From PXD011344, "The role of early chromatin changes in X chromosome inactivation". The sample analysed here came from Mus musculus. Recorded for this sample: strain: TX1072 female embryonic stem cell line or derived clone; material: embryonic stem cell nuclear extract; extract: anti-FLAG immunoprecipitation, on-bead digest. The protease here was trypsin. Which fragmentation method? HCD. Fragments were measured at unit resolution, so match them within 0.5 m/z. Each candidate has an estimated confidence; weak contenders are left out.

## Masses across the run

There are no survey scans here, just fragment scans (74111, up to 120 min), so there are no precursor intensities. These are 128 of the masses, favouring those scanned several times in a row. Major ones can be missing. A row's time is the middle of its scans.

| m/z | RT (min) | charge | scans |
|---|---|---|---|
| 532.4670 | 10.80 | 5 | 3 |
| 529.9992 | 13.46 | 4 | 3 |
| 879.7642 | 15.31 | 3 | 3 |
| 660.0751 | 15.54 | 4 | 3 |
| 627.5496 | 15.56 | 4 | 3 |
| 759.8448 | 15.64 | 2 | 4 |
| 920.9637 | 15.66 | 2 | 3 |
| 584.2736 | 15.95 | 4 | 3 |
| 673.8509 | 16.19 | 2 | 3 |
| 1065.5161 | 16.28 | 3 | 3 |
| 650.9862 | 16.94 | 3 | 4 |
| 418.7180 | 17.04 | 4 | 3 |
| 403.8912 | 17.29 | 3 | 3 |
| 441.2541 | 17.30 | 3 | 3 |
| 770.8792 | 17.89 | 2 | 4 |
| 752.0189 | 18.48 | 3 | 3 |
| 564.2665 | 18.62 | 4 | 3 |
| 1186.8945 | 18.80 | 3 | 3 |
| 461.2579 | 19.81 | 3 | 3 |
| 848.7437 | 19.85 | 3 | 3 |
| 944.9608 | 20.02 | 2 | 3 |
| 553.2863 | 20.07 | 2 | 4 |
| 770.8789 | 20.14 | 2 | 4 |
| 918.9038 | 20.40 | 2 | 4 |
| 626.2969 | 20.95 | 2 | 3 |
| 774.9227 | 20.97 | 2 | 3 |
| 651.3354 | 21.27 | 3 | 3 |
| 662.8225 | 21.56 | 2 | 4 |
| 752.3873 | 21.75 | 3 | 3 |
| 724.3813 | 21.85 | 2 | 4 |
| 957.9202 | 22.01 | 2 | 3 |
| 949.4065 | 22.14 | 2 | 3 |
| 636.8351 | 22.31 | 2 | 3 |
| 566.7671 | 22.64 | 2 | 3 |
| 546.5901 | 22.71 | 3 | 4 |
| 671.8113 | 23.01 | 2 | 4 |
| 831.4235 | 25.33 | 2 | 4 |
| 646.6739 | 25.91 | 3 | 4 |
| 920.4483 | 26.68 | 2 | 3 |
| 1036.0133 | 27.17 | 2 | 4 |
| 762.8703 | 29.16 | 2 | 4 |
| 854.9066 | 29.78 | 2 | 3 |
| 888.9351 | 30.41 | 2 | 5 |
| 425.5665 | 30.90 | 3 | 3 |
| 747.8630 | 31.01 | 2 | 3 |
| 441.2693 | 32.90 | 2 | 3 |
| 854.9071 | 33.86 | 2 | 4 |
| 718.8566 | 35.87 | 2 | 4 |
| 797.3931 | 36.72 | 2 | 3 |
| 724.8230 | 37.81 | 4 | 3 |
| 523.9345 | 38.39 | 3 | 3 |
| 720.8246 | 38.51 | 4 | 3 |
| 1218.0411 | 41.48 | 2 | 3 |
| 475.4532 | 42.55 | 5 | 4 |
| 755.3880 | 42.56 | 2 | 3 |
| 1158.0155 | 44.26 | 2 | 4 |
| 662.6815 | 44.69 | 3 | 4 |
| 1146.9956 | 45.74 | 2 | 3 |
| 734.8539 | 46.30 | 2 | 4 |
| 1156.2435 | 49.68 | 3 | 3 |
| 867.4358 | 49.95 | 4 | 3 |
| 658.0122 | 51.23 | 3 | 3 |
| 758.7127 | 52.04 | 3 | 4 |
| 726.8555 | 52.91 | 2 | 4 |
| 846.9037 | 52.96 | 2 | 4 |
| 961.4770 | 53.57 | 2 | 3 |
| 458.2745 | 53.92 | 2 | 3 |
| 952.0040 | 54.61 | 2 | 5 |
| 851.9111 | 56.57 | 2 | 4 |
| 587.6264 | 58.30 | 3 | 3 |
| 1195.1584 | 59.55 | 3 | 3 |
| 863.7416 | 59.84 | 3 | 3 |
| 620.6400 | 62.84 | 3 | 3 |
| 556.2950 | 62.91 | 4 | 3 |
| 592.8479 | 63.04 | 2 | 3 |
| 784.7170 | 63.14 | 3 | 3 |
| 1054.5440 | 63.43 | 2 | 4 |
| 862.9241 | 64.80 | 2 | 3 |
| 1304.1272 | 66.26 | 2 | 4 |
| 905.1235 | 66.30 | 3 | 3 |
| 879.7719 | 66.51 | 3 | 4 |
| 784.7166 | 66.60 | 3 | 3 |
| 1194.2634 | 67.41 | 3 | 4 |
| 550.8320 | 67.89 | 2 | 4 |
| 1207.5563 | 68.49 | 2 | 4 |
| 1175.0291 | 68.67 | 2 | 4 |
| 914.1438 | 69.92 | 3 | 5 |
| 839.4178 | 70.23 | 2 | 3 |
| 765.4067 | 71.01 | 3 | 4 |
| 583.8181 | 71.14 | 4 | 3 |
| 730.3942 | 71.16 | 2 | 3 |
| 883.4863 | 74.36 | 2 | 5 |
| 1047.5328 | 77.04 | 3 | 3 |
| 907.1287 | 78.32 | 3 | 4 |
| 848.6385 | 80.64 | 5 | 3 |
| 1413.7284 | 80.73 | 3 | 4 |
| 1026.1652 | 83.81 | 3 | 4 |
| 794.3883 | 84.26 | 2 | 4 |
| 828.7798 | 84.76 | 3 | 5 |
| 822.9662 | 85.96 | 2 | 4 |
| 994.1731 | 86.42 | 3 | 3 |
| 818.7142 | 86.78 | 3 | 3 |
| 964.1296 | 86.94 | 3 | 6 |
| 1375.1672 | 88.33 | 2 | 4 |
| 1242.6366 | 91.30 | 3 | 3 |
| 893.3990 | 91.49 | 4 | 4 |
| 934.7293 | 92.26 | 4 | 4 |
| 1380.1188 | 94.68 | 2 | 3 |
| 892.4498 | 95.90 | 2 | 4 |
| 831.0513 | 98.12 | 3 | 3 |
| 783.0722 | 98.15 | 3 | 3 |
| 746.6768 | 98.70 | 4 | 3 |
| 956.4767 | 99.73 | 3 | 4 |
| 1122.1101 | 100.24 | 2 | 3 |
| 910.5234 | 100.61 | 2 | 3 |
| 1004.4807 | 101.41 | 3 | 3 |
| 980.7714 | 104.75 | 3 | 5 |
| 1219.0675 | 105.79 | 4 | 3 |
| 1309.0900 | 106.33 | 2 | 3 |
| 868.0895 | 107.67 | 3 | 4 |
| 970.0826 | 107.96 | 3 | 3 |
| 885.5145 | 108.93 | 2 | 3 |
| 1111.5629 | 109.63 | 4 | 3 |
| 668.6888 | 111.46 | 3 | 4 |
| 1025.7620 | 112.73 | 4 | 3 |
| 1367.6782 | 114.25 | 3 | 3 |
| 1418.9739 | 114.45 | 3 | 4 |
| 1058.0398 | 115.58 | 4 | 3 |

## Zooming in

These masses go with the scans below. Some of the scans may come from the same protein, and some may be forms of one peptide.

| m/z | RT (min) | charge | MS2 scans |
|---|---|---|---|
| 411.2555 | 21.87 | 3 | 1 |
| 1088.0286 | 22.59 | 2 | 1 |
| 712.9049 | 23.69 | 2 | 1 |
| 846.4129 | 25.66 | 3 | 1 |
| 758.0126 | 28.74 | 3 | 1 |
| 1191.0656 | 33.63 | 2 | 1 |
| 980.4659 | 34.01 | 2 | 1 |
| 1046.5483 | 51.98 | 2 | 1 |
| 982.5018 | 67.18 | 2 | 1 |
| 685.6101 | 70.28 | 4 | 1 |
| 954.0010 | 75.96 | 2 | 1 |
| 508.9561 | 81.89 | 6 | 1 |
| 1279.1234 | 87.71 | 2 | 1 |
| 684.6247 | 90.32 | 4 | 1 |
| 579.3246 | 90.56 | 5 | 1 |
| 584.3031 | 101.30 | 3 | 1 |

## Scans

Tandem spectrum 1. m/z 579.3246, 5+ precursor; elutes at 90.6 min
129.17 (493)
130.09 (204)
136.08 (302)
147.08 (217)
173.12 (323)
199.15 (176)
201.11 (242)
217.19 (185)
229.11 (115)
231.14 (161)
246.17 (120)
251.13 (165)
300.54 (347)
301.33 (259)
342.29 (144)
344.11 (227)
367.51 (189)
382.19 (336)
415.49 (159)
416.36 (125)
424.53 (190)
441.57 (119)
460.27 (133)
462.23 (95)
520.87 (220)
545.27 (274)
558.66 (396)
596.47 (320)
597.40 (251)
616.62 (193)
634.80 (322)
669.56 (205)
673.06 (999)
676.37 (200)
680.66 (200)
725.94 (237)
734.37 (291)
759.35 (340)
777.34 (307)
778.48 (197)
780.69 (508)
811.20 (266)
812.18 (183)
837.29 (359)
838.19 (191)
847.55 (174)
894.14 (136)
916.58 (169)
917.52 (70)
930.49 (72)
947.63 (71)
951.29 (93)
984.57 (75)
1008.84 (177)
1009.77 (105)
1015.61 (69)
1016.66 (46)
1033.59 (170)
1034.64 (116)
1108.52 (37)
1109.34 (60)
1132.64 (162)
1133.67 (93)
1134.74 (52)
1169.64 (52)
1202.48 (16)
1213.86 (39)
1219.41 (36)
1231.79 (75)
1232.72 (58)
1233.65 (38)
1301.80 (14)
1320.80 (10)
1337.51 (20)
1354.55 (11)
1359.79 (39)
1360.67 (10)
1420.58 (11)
Annotation: y1 = 147.08, y4 = 460.27, y5 = 597.40, y6 = 734.37, y7 = 847.55, y7^2+ = 424.53, y9 = 1033.59, y10 = 1132.64, y11 = 1231.79, y11^2+ = 616.62, y12 = 1359.79, y12^2+ = 680.66, y14^2+ = 780.69, y14^3+ = 520.87, y15^2+ = 837.29, y15^3+ = 558.66, y16^3+ = 596.47, y17^2+ = 951.29, y17^3+ = 634.80, y18^2+ = 1008.84, y18^3+ = 673.06, y20^2+ = 1108.52, b3 = 382.19, b4 = 545.27, b5 = 676.37, b6 = 777.34, b10 = 1219.41, y1-18 = 129.17, y9-18 = 1015.61, y11-18 = 1213.86, b6-18 = 759.35, a2 = 217.19, Imm-Y = 136.08, b6 isotope = 778.48, y9 isotope = 1034.64, y10 isotope = 1133.67, y11 isotope = 1232.72, y12 isotope = 1360.67
Peptide call: MLHYMTVDDLLSLKVVSVLHHLSIK as its M+1 isotope
Confidence: 99%

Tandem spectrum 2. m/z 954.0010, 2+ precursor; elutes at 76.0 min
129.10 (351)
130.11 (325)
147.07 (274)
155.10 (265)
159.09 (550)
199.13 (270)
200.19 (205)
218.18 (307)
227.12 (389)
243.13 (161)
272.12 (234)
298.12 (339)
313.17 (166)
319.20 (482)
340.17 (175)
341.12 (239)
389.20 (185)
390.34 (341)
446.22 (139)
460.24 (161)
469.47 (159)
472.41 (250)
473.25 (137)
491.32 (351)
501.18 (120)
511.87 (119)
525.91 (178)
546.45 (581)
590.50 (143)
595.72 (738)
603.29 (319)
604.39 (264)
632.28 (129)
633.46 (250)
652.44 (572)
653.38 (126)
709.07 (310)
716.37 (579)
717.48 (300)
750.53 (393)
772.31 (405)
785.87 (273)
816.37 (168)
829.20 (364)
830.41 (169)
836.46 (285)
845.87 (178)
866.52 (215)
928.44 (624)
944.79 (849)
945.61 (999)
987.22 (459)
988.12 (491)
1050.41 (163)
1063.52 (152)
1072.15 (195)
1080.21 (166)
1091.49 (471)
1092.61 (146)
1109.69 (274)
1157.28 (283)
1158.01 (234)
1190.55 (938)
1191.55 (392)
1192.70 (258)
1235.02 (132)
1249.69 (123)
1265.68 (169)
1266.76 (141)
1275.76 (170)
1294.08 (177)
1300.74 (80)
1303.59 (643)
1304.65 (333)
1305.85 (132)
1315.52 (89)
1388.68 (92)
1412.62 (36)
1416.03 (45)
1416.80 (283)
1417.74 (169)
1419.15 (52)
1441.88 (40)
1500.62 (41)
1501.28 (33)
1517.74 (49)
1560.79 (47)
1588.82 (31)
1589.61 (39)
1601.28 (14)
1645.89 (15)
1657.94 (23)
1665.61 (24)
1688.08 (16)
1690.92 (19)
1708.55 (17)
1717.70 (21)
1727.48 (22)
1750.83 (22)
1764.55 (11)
Annotation: y1 = 147.07, y2 = 218.18, y3 = 319.20, y4 = 390.34, y5 = 491.32, y6 = 604.39, y16 = 1750.83, b2 = 272.12, b5 = 603.29, b6 = 716.37, b8 = 928.44, b9 = 1091.49, b9^2+ = 546.45, b10 = 1190.55, b11 = 1303.59, b11^2+ = 652.44, b12^2+ = 709.07, b13 = 1517.74, b14 = 1588.82, b13-17 = 1500.62, a1 = 129.10, a4 = 446.22, a9 = 1063.52, a14 = 1560.79, b12 or y13-17 = 1416.80, p-18^2+ = 944.79, b9 isotope = 1092.61
Peptide call: RDAMELPDYVLLTATAK
Confidence: 99%

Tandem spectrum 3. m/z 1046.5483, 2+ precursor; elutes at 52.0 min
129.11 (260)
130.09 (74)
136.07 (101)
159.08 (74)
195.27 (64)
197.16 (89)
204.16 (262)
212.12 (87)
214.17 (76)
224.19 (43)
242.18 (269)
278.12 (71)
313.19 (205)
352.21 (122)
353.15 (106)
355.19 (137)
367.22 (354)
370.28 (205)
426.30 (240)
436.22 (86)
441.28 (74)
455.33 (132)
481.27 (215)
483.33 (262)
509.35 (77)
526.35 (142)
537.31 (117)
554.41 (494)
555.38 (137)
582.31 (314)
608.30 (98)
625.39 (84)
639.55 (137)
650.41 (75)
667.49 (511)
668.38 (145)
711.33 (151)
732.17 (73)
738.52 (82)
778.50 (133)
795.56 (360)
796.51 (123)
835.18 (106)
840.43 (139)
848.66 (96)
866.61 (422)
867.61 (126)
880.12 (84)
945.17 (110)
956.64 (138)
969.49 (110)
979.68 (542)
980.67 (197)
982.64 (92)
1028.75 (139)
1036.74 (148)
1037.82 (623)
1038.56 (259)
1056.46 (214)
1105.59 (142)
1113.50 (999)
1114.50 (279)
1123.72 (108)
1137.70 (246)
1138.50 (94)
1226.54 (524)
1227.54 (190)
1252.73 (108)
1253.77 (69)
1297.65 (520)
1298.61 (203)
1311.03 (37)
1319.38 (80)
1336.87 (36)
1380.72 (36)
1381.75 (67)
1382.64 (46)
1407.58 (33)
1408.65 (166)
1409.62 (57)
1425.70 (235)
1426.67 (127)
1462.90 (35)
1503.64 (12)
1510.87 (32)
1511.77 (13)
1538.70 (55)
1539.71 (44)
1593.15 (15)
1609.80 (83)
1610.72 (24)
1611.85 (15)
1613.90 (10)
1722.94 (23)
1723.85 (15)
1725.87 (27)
Annotation: y2 = 204.16, y3 = 367.22, y4 = 481.27, y5 = 582.31, y6 = 711.33, y7 = 840.43, y8 = 969.49, y9 = 1056.46, y10 = 1113.50, y11 = 1226.54, y12 = 1297.65, y13 = 1425.70, y14 = 1538.70, y15 = 1609.80, y16 = 1722.94, y18^2+ = 982.64, b2 = 242.18, b3 = 370.28, b4 = 483.33, b5 = 554.41, b6 = 667.49, b7 = 795.56, b8 = 866.61, b9 = 979.68, b10 = 1036.74, b11 = 1123.72, b12 = 1252.73, b13 = 1381.75, b14 = 1510.87, b15 = 1611.85, b16 = 1725.87, b17^2+ = 945.17, y1-18 = 129.11, y13-18 = 1407.58, y13-17 = 1408.65, b2-18 = 224.19, b3-18 = 352.21, b5-17 = 537.31, b6-17 = 650.41, b7-17 = 778.50, b8-18 = 848.66, a2 = 214.17, a4 = 455.33, a5 = 526.35, a6 = 639.55, p-18^2+ = 1037.82, Imm-Y = 136.07, b5 isotope = 555.38, b6 isotope = 668.38, b7 isotope = 796.51, b8 isotope = 867.61, b9 isotope = 980.67, y10 isotope = 1114.50, y11 isotope = 1227.54, b12 isotope = 1253.77, y12 isotope = 1298.61, b13 isotope = 1382.64, y13-17 isotope = 1409.62, y13 isotope = 1426.67, b14 isotope = 1511.77, y14 isotope = 1539.71, y15 isotope = 1610.72, y16 isotope = 1723.85
Peptide call: KLQLALQALGSEEETNYGK
Confidence: 99%

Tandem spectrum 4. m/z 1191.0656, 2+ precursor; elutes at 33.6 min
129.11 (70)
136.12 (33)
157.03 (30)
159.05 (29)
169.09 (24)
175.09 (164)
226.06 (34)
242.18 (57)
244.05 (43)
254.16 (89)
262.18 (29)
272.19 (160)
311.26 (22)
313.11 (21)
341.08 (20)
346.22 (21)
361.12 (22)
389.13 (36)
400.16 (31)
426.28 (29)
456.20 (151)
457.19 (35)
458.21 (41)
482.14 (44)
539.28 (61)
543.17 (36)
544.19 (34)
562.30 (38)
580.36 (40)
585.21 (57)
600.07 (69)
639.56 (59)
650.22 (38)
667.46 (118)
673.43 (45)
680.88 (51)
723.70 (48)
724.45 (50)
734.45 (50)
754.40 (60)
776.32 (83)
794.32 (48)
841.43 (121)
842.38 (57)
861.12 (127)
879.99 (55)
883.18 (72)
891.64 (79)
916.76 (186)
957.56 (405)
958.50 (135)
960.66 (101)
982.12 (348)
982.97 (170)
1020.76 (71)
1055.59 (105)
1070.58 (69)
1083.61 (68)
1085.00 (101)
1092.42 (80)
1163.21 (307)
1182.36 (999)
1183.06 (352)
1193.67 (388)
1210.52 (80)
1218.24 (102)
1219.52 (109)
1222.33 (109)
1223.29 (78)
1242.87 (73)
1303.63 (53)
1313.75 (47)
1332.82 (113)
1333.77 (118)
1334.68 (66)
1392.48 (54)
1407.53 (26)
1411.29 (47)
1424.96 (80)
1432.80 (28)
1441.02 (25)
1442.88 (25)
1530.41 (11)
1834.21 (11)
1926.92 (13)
Annotation: y1 = 175.09, y3 = 426.28, y6 = 841.43, b2 = 254.16, b3 = 341.08, b4 = 456.20, b5 = 585.21, b12 = 1313.75, y1-18 = 157.03, y18-18^2+ = 1055.59, a1 = 129.11, a2 = 226.06, a3 = 313.11, p-18^2+ = 1182.36, Imm-W = 159.05, b4 isotope = 457.19, y6 isotope = 842.38
Peptide call: RPSDENSITPSEVQQWTNHR
Confidence: 90%

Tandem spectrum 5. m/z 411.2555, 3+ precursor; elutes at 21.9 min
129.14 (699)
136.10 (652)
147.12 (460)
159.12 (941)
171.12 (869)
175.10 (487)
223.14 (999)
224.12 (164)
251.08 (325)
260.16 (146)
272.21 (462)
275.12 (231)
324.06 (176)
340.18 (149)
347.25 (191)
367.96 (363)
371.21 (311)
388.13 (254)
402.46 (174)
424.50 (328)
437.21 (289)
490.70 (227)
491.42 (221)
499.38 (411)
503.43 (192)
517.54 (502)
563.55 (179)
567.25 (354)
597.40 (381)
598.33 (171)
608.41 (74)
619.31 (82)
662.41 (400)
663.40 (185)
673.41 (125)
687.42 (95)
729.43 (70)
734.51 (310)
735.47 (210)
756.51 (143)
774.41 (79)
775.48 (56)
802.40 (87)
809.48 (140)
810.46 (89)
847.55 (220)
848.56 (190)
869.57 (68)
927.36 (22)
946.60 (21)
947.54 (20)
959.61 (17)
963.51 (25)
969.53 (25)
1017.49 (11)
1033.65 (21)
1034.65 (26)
Annotation: y1 = 147.12, y2 = 260.16, y3 = 347.25, y5 = 597.40, y6 = 734.51, y6^2+ = 367.96, y7 = 847.55, y7^2+ = 424.50, y8 = 946.60, y9 = 1033.65, y9^2+ = 517.54, y10^2+ = 567.25, y1-18 = 129.14, a2 = 171.12, y5 isotope = 598.33
Peptide call: VVSVLHHLSIK
Confidence: 99%

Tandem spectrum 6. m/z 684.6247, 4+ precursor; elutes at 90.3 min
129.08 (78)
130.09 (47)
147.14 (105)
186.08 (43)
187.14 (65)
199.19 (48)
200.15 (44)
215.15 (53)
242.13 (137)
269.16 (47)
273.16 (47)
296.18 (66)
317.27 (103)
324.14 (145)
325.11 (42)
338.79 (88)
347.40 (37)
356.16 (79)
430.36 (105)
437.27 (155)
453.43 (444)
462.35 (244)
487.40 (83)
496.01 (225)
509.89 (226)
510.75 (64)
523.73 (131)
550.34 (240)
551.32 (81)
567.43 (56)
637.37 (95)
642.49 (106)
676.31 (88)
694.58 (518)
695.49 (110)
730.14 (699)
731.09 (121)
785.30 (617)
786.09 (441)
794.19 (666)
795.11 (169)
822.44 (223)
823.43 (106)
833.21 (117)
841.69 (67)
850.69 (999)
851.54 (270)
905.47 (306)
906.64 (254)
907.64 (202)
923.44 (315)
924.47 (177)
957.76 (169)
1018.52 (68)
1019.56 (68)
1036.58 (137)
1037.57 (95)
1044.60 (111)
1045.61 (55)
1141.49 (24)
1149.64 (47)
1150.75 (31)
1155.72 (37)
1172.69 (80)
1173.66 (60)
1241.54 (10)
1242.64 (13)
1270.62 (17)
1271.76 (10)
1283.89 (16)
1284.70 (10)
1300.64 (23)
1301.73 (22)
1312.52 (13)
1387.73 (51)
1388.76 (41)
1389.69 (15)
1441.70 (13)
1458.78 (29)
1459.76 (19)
Annotation: y1 = 147.14, y3 = 317.27, y4 = 430.36, y9 = 1044.60, y10 = 1172.69, y11 = 1300.64, y12 = 1387.73, y12^2+ = 694.58, y13 = 1458.78, y13^2+ = 730.14, y14^2+ = 794.19, y15^2+ = 850.69, y15^3+ = 567.43, y17^2+ = 957.76, b2 = 324.14, b3 = 437.27, b4 = 550.34, b5 = 637.37, b7 = 822.44, b8 = 923.44, b8^2+ = 462.35, b9 = 1036.58, b10 = 1149.64, y1-18 = 129.08, y2-18 = 242.13, y10-17 = 1155.72, b6-18 = 676.31, b8-18 = 905.47, b8-18^2+ = 453.43, b9-18 = 1018.52, b9-17 = 1019.56, a2 = 296.18, b4 isotope = 551.32, b7 isotope = 823.43, b8 isotope = 924.47, b9 isotope = 1037.57, y9 isotope = 1045.61, b10 isotope = 1150.75, y10 isotope = 1173.66, y11 isotope = 1301.73, y12 isotope = 1388.76, y13 isotope = 1459.76
Peptide call: HWIISGQTLLQASQQDLEKELGIK
Confidence: 99%

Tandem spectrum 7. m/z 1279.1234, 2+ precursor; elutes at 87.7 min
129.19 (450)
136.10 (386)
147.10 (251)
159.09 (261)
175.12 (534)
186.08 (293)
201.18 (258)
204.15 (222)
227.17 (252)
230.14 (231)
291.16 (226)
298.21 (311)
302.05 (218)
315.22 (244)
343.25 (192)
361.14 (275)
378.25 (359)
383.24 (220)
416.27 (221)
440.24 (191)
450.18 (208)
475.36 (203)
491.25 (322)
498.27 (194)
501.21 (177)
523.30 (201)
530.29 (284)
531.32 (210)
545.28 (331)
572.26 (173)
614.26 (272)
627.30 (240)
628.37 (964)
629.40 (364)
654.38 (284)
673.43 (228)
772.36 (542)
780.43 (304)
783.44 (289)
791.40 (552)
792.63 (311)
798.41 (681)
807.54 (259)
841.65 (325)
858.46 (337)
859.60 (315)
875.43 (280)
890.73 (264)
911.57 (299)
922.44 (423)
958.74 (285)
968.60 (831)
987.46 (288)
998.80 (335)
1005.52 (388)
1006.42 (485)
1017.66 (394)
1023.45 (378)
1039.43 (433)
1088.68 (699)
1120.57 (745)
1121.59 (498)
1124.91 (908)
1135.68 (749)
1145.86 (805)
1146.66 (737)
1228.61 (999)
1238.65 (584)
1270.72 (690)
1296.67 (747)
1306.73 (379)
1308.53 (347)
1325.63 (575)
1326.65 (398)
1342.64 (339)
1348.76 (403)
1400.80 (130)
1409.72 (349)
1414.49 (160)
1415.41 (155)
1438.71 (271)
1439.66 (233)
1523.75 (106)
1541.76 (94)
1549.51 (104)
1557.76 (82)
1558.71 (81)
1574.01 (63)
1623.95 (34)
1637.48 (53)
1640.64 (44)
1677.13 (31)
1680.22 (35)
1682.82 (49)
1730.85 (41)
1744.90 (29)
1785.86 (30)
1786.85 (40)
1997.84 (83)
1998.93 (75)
Annotation: y1 = 147.10, y2 = 204.15, y3 = 291.16, y4 = 378.25, y5 = 491.25, y6 = 654.38, y8 = 798.41, y9 = 911.57, y10 = 968.60, y13 = 1296.67, y14 = 1409.72, y16 = 1682.82, y17 = 1785.86, y21^2+ = 1135.68, b3 = 416.27, b4 = 545.28, b5 = 673.43, b6 = 772.36, b7 = 875.43, y1-18 = 129.19, y2-18 = 186.08, y4-17 = 361.14, b7-17 = 858.46, a9 = 1120.57, Imm-Y = 136.10, y17 isotope = 1786.85
Peptide call: WTKEQVCSWLAEQGLGSYLSSGK
Confidence: 99%

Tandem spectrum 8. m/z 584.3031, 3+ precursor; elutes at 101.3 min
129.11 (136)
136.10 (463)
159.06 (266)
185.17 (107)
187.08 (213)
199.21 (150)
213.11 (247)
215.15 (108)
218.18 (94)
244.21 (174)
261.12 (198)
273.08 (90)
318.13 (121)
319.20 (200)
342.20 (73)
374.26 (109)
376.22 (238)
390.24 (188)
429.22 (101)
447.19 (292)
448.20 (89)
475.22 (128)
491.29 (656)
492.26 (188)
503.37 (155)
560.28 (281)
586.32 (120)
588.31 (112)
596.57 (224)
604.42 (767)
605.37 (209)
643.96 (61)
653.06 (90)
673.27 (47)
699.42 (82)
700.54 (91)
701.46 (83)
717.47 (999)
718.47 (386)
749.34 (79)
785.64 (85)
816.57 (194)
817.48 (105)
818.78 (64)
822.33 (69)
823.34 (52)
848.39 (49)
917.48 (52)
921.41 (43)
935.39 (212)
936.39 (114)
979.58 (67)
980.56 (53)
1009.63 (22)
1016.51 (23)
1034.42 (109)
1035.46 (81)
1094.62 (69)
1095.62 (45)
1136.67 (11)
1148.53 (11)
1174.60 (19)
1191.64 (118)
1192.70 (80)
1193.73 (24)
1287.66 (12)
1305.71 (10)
Against scan 2, this peptide measures about 156.10 Da lighter. Shared peaks include scan 2's y2, y3, y4, y5 and y6. Shifted by that mass: that scan's b5 to 447.19 (b4 here), b6 to 560.28 (b5 here), b9 to 935.39 (b8 here), b10 to 1034.42 (b9 here).
Annotation: y2 = 218.18, y3 = 319.20, y4 = 390.24, y5 = 491.29, y6 = 604.42, y7 = 717.47, y8 = 816.57, y9 = 979.58, y10 = 1094.62, y11 = 1191.64, y11^2+ = 596.57, y12^2+ = 653.06, y15^2+ = 818.78, b2 = 187.08, b3 = 318.13, b4 = 447.19, b5 = 560.28, b8 = 935.39, b9 = 1034.42, y1-18 = 129.11, y6-18 = 586.32, y7-18 = 699.42, y12-18^2+ = 643.96, b4-18 = 429.22, b8-18 = 917.48, b9-18 = 1016.51, a2 = 159.06, Imm-Y = 136.10, b4 isotope = 448.20, y5 isotope = 492.26, y6 isotope = 605.37, y7 isotope = 718.47, y8 isotope = 817.48, b8 isotope = 936.39, y9 isotope = 980.56, b9 isotope = 1035.46, y10 isotope = 1095.62, y11 isotope = 1192.70
Peptide call: DAMELPDYVLLTATAK
Confidence: 99%

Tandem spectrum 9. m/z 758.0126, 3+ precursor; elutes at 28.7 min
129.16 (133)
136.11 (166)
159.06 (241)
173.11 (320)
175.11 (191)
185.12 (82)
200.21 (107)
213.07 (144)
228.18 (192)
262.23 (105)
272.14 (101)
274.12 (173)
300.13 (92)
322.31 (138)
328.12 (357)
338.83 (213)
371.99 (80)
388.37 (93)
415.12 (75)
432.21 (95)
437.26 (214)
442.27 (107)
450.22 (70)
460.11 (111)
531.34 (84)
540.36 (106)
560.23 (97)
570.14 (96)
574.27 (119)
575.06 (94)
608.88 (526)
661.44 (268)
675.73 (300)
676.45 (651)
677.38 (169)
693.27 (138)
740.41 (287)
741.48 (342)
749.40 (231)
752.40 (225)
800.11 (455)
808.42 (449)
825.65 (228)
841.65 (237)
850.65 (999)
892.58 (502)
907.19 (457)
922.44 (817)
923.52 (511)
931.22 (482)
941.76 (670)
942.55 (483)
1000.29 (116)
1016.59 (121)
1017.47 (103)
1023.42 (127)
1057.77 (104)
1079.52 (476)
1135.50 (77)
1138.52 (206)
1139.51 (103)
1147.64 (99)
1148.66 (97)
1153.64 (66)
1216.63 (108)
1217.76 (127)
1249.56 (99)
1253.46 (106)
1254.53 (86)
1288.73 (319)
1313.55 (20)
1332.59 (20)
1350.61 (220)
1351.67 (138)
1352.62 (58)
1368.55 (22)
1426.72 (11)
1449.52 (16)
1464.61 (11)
Annotation: y1 = 175.11, y3 = 450.22, y5 = 676.45, y5^2+ = 338.83, y7 = 892.58, y8 = 1023.42, y9 = 1138.52, y9^2+ = 570.14, y10 = 1253.46, y11 = 1350.61, y11^2+ = 675.73, y12 = 1464.61, y15^2+ = 907.19, b5 = 560.23, b6 = 661.44, b7 = 808.42, b8 = 922.44, b11 = 1249.56, y11-18 = 1332.59, b4-17 = 442.27, a1 = 129.16, p-18^3+ = 752.40, y5 isotope = 677.38, b8 isotope = 923.52, y9 isotope = 1139.51, y10 isotope = 1254.53, y11 isotope = 1351.67
Peptide call: RSQSTTFNPDDMSEPEFKR
Confidence: 99%

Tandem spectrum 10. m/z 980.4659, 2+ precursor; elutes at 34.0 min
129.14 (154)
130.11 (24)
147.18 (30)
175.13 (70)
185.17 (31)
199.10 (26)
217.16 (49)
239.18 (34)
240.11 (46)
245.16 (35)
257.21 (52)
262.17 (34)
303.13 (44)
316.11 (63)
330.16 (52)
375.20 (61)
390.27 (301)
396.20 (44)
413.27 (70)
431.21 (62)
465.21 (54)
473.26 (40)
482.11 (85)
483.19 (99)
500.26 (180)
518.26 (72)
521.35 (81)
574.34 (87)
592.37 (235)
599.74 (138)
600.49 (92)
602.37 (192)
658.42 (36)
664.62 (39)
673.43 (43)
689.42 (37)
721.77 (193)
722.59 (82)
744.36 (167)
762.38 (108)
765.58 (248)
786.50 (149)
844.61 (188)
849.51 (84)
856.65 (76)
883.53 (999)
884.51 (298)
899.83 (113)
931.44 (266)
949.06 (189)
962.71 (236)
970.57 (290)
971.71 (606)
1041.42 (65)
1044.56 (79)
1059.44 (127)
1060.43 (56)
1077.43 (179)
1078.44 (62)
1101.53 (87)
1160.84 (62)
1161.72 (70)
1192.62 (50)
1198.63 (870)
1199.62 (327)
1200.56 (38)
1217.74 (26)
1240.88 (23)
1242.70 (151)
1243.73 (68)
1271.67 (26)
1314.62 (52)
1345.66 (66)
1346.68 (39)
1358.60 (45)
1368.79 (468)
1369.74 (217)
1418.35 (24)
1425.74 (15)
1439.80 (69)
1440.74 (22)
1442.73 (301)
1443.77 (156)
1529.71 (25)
Annotation: y1 = 147.18, y2 = 303.13, y3 = 390.27, y5 = 602.37, y6 = 689.42, y7 = 786.50, y8 = 883.53, y9 = 970.57, y10 = 1101.53, y11 = 1198.63, y11^2+ = 599.74, y12 = 1345.66, y12^2+ = 673.43, y13 = 1442.73, y13^2+ = 721.77, y14 = 1529.71, y14^2+ = 765.58, y16^2+ = 844.61, b4 = 330.16, b5 = 431.21, b6 = 518.26, b8 = 762.38, b11 = 1077.43, b13 = 1271.67, b14 = 1358.60, y1-18 = 129.14, y13-17 = 1425.74, b5-18 = 413.27, b6-18 = 500.26, b8-18 = 744.36, b11-18 = 1059.44, a3 = 245.16, p-18^2+ = 971.71, y8 isotope = 884.51, b11 isotope = 1078.44, y11 isotope = 1199.62, y12 isotope = 1346.68, y13 isotope = 1443.77
Peptide call: GSQGTSPFPMSPPSPDSRK
Confidence: 99%

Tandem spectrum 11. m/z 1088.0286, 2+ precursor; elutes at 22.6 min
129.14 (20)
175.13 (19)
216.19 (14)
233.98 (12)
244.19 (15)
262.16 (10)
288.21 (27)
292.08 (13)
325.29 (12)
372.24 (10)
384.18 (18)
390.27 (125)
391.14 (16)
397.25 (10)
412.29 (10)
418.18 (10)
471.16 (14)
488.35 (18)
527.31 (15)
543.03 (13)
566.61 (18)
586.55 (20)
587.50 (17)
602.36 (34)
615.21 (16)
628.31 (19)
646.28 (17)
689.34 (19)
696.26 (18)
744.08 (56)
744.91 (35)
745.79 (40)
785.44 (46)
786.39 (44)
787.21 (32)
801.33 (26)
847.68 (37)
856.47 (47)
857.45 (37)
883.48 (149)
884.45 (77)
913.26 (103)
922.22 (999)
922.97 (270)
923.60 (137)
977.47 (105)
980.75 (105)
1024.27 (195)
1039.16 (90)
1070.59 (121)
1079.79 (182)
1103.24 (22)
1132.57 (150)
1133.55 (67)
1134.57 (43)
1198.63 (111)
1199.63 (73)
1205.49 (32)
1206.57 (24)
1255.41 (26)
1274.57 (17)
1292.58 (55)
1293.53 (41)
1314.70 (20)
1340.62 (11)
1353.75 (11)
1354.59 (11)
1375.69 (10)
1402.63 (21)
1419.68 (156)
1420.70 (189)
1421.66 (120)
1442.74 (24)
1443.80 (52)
Against scan 10, this peptide measures about 215.13 Da heavier. Recurring here: scan 10's y3, y5, y6, y7, y8, y11 and y13. Shifted by that mass: that scan's b8 to 977.47 (b10 here), b11 to 1292.58 (b13 here).
Annotation: y3 = 390.27, y5 = 602.36, y6 = 689.34, y7 = 786.39, y8 = 883.48, y11 = 1198.63, y13 = 1442.74, y19^2+ = 980.75, b2 = 216.19, b10 = 977.47, b12 = 1205.49, b13 = 1292.58, y1-18 = 129.14, b6-18 = 527.31, b13-18 = 1274.57, y3 isotope = 391.14, y8 isotope = 884.45, y11 isotope = 1199.63, b12 isotope = 1206.57, b13 isotope = 1293.53
Peptide call: SKGSQGTSPFPMSPPSPDSRK
Confidence: 99%

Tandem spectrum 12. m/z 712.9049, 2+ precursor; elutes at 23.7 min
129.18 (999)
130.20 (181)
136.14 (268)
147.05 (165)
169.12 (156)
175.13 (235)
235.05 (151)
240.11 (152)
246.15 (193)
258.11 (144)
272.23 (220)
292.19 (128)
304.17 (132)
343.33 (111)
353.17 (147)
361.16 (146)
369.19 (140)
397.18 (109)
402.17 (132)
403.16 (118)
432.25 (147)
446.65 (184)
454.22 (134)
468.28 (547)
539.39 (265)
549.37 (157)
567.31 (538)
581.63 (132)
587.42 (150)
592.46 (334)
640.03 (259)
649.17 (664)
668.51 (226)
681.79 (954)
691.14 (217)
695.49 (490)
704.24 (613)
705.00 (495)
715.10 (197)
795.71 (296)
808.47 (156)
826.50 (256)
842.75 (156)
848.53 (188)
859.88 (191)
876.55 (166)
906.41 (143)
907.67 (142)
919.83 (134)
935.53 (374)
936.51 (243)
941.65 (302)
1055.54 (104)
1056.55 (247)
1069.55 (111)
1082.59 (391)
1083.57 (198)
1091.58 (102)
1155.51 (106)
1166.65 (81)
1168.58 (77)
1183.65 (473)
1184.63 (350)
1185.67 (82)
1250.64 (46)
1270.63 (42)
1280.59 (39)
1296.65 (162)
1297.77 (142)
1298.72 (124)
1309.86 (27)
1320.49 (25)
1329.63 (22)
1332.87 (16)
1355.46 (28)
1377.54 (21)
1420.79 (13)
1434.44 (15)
Annotation: y1 = 147.05, y5 = 587.42, y7 = 848.53, y8 = 935.53, y8^2+ = 468.28, y9 = 1082.59, y10 = 1183.65, y10^2+ = 592.46, y11 = 1296.65, y11^2+ = 649.17, b3 = 343.33, y1-18 = 129.18, y10-17 = 1166.65, a5 = 549.37, a11 = 1250.64, b11^2+ or y11-18^2+ = 640.03, p-18^2+ = 704.24, y8 isotope = 936.51, y9 isotope = 1083.57, y10 isotope = 1184.63, y11 isotope = 1297.77
Peptide call: KLTFSNFGNLRK
Confidence: 99%

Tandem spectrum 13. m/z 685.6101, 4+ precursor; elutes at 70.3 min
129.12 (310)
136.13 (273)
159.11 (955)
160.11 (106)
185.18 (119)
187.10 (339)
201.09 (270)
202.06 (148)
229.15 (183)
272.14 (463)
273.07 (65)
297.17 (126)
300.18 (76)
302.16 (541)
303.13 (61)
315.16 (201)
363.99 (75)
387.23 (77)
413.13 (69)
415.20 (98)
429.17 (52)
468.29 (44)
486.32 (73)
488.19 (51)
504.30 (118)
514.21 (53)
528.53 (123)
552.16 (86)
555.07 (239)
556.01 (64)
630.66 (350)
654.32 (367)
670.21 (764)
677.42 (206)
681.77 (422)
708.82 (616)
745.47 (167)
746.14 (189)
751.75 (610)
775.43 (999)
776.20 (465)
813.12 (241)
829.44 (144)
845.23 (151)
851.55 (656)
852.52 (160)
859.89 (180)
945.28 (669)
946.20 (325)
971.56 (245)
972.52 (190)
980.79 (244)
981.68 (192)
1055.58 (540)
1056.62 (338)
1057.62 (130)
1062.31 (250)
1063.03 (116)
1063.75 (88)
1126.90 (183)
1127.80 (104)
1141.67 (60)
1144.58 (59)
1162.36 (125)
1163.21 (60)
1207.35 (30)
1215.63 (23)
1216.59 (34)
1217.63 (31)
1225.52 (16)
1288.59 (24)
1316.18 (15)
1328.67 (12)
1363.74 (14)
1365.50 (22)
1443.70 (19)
Annotation: y2 = 272.14, y3^2+ = 201.09, y4 = 514.21, y7^2+ = 429.17, y9 = 971.56, y10^2+ = 555.07, y18^2+ = 945.28, y18^3+ = 630.66, y19^2+ = 980.79, y19^3+ = 654.32, y20^2+ = 1062.31, y21^2+ = 1126.90, y21^3+ = 751.75, y22^2+ = 1162.36, y22^3+ = 775.43, y23^3+ = 813.12, y24^3+ = 851.55, b2 = 187.10, b3 = 302.16, b4 = 415.20, b21^2+ = 1063.03, b5-18 = 468.29, a2 = 159.11, a4 = 387.23, Imm-Y = 136.13, y9 isotope = 972.52
Peptide call: SVDLAEYAPNLRGSGVHGGLMVLEPR as its M+2 isotope
Confidence: 98%

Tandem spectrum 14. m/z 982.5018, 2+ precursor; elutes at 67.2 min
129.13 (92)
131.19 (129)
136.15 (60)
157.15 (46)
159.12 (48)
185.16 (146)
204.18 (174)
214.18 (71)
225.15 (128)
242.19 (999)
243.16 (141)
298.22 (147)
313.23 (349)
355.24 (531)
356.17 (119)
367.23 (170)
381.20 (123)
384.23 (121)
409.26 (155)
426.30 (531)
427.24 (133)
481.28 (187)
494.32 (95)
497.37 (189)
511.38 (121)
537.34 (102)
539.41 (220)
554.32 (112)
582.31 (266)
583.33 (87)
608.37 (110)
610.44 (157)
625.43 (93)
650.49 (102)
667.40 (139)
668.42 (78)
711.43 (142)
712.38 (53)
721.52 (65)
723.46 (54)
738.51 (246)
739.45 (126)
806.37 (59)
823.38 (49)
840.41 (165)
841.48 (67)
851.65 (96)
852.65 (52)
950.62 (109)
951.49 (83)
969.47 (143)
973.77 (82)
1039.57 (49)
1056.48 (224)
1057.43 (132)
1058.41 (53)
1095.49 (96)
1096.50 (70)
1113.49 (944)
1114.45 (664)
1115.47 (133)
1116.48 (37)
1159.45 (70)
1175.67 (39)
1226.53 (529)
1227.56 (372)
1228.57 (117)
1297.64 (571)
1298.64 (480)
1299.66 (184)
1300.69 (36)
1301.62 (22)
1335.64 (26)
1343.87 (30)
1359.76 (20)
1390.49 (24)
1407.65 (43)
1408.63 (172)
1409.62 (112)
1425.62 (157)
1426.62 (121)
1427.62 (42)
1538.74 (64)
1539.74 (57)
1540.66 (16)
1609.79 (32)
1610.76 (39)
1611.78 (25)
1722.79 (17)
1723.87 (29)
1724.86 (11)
Relative to scan 3, this peptide measures about 128.09 Da lighter. Recurring here: that scan's y8, y9, y10, y11, y12, y13, y14 and y15. Shifted by that mass: that scan's b3 to 242.19 (b2 here), b4 to 355.24 (b3 here), b5 to 426.30 (b4 here), b6 to 539.41 (b5 here), b7 to 667.40 (b6 here).
Annotation: y2 = 204.18, y3 = 367.23, y4 = 481.28, y5 = 582.31, y6 = 711.43, y7 = 840.41, y8 = 969.47, y9 = 1056.48, y10 = 1113.49, y11 = 1226.53, y12 = 1297.64, y13 = 1425.62, y14 = 1538.74, y15 = 1609.79, b2 = 242.19, b3 = 355.24, b4 = 426.30, b5 = 539.41, b6 = 667.40, b7 = 738.51, b8 = 851.65, y1-18 = 129.13, y7-17 = 823.38, y9-17 = 1039.57, y10-18 = 1095.49, y13-18 = 1407.65, y13-17 = 1408.63, b2-17 = 225.15, b4-17 = 409.26, b6-17 = 650.49, b7-17 = 721.52, a2 = 214.18, a5 = 511.38, p-18^2+ = 973.77, Imm-Y = 136.15, b3 isotope = 356.17, b4 isotope = 427.24, y5 isotope = 583.33, b6 isotope = 668.42, y6 isotope = 712.38, b7 isotope = 739.45, y7 isotope = 841.48, b8 isotope = 852.65, y9 isotope = 1057.43, y10 isotope = 1114.45, y11 isotope = 1227.56, y12 isotope = 1298.64, y13-17 isotope = 1409.62, y13 isotope = 1426.62, y14 isotope = 1539.74, y15 isotope = 1610.76
Peptide call: LQLALQALGSEEETNYGK
Confidence: 99%

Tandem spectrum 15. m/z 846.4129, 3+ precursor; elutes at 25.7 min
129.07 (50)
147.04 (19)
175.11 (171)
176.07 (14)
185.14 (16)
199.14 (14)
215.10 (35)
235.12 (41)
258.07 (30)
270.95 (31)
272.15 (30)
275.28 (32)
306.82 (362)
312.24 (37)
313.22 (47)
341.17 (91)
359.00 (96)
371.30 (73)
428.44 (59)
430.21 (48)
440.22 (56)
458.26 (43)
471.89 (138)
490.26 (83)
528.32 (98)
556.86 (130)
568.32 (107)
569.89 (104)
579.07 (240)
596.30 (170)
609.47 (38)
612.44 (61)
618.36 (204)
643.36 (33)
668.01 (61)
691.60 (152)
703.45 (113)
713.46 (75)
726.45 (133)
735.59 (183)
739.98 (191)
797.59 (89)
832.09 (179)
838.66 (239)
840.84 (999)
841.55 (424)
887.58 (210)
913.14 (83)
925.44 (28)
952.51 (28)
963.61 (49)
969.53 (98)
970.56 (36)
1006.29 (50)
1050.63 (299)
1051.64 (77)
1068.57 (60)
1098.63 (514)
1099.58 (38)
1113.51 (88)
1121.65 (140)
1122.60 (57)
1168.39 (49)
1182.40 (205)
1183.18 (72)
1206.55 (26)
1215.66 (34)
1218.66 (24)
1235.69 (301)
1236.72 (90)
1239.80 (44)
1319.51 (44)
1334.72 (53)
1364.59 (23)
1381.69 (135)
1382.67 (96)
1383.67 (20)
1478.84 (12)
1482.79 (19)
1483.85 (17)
Relative to scan 4, the neutral mass is about 156.10 Da heavier. The peaks in common include scan 4's y1 and y6. Moved by the same mass: that scan's b4 to 612.44 (b5 here).
Annotation: y1 = 175.11, y2 = 312.24, y5 = 713.46, y6 = 841.55, y7 = 969.53, y8 = 1068.57, y11 = 1381.69, y11^2+ = 691.60, y12 = 1482.79, y16^2+ = 963.61, b2 = 313.22, b5 = 612.44, b5^2+ = 306.82, b6^2+ = 371.30, b7^2+ = 428.44, b8^2+ = 471.89, b9^2+ = 528.32, b10^2+ = 579.07, b13^2+ = 735.59, b16^2+ = 913.14, b17^2+ = 1006.29, y7-17 = 952.51, y8-18 = 1050.63, b8-17 = 925.44, b10-18^2+ = 569.89, b11-18 = 1235.69, b11-18^2+ = 618.36, b13-18^2+ = 726.45, a1 = 129.07, b19^2+ or y19^2+ = 1113.51, b20^2+ or y20-18^2+ = 1182.40, p-18^3+ = 840.84, y7 isotope = 970.56, y8-18 isotope = 1051.64, b11-18 isotope = 1236.72, y11 isotope = 1382.67, y12 isotope = 1483.85
Peptide call: RRPSDENSITPSEVQQWTNHR
Confidence: 99%

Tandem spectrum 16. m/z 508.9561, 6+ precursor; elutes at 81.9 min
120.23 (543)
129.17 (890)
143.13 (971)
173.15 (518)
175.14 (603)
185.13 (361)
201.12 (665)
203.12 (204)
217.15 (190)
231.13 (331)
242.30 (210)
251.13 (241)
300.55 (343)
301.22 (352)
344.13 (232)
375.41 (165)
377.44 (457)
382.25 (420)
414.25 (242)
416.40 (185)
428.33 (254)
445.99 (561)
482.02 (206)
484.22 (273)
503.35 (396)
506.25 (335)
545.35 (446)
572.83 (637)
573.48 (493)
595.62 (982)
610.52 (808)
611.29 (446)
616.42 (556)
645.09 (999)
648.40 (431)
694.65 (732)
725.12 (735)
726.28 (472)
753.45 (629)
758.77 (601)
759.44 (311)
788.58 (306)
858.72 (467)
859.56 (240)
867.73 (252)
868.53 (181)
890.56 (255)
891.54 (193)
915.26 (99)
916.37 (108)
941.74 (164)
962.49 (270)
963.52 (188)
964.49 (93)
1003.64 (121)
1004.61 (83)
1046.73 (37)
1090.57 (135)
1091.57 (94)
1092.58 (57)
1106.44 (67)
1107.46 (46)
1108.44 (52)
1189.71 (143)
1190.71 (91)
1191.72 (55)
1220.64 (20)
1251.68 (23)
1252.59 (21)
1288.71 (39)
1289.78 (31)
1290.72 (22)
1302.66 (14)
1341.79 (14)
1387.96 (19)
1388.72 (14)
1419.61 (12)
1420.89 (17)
Annotation: y1 = 175.14, y3 = 416.40, y4 = 503.35, y5 = 616.42, y6 = 753.45, y6^2+ = 377.44, y7 = 890.56, y7^2+ = 445.99, y8 = 1003.64, y10 = 1189.71, y10^2+ = 595.62, y11 = 1288.71, y11^2+ = 645.09, y12 = 1387.96, y12^2+ = 694.65, y13^2+ = 758.77, y15^2+ = 858.72, y15^3+ = 572.83, y16^2+ = 915.26, y17^3+ = 648.40, y19^3+ = 725.12, b3 = 382.25, b4 = 545.35, b9 = 1106.44, b12 = 1419.61, a2 = 217.15, b10^2+ or y16^3+ = 610.52, y8 isotope = 1004.61, b9 isotope = 1107.46, y10 isotope = 1190.71, y11 isotope = 1289.78
Peptide call: MLHYMTVDDLLSLKVVSVLHHLSIKR as its M+1 isotope
Confidence: 99%

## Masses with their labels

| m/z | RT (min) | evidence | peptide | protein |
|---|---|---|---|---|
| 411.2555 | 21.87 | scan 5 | VVSVLHHLSIK | Ppfibp1 |
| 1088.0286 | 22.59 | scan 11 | SKGSQGTSPFPMSPPSPDSRK | Ppfibp1 |
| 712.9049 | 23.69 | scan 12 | KLTFSNFGNLRK | Ppfibp1 |
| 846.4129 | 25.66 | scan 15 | RRPSDENSITPSEVQQWTNHR | Ppfibp1 |
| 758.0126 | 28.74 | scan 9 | RSQSTTFNPDDMSEPEFKR | Ppfibp1 |
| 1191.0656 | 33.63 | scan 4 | RPSDENSITPSEVQQWTNHR | Ppfibp1 |
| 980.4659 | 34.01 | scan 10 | GSQGTSPFPMSPPSPDSRK | Ppfibp1 |
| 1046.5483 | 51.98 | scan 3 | KLQLALQALGSEEETNYGK | Ppfibp1 |
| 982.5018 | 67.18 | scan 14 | LQLALQALGSEEETNYGK | Ppfibp1 |
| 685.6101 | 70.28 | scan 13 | SVDLAEYAPNLRGSGVHGGLMVLEPR as its M+2 isotope | Ppfibp1 |
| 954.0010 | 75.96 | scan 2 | RDAMELPDYVLLTATAK | Ppfibp1 |
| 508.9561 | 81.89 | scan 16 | MLHYMTVDDLLSLKVVSVLHHLSIKR as its M+1 isotope | Ppfibp1 |
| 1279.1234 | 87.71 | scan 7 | WTKEQVCSWLAEQGLGSYLSSGK | Ppfibp1 |
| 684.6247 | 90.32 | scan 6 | HWIISGQTLLQASQQDLEKELGIK | Ppfibp1 |
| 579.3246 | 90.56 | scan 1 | MLHYMTVDDLLSLKVVSVLHHLSIK as its M+1 isotope | Ppfibp1 |
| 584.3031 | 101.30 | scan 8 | DAMELPDYVLLTATAK | Ppfibp1 |

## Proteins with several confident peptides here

- Scans 1, 2, 3, 4, 5, 6, 7, 8, 9, 10, 11, 12, 13, 14, 15 and 16: 16 peptides of Liprin-beta-1 (Ppfibp1, Q8C8U0). These scans cover residues 523-543, 557-575, 606-652, 659-677, 708-733, 750-770, 777-802, 842-858 and 863-874 of its 969 residues.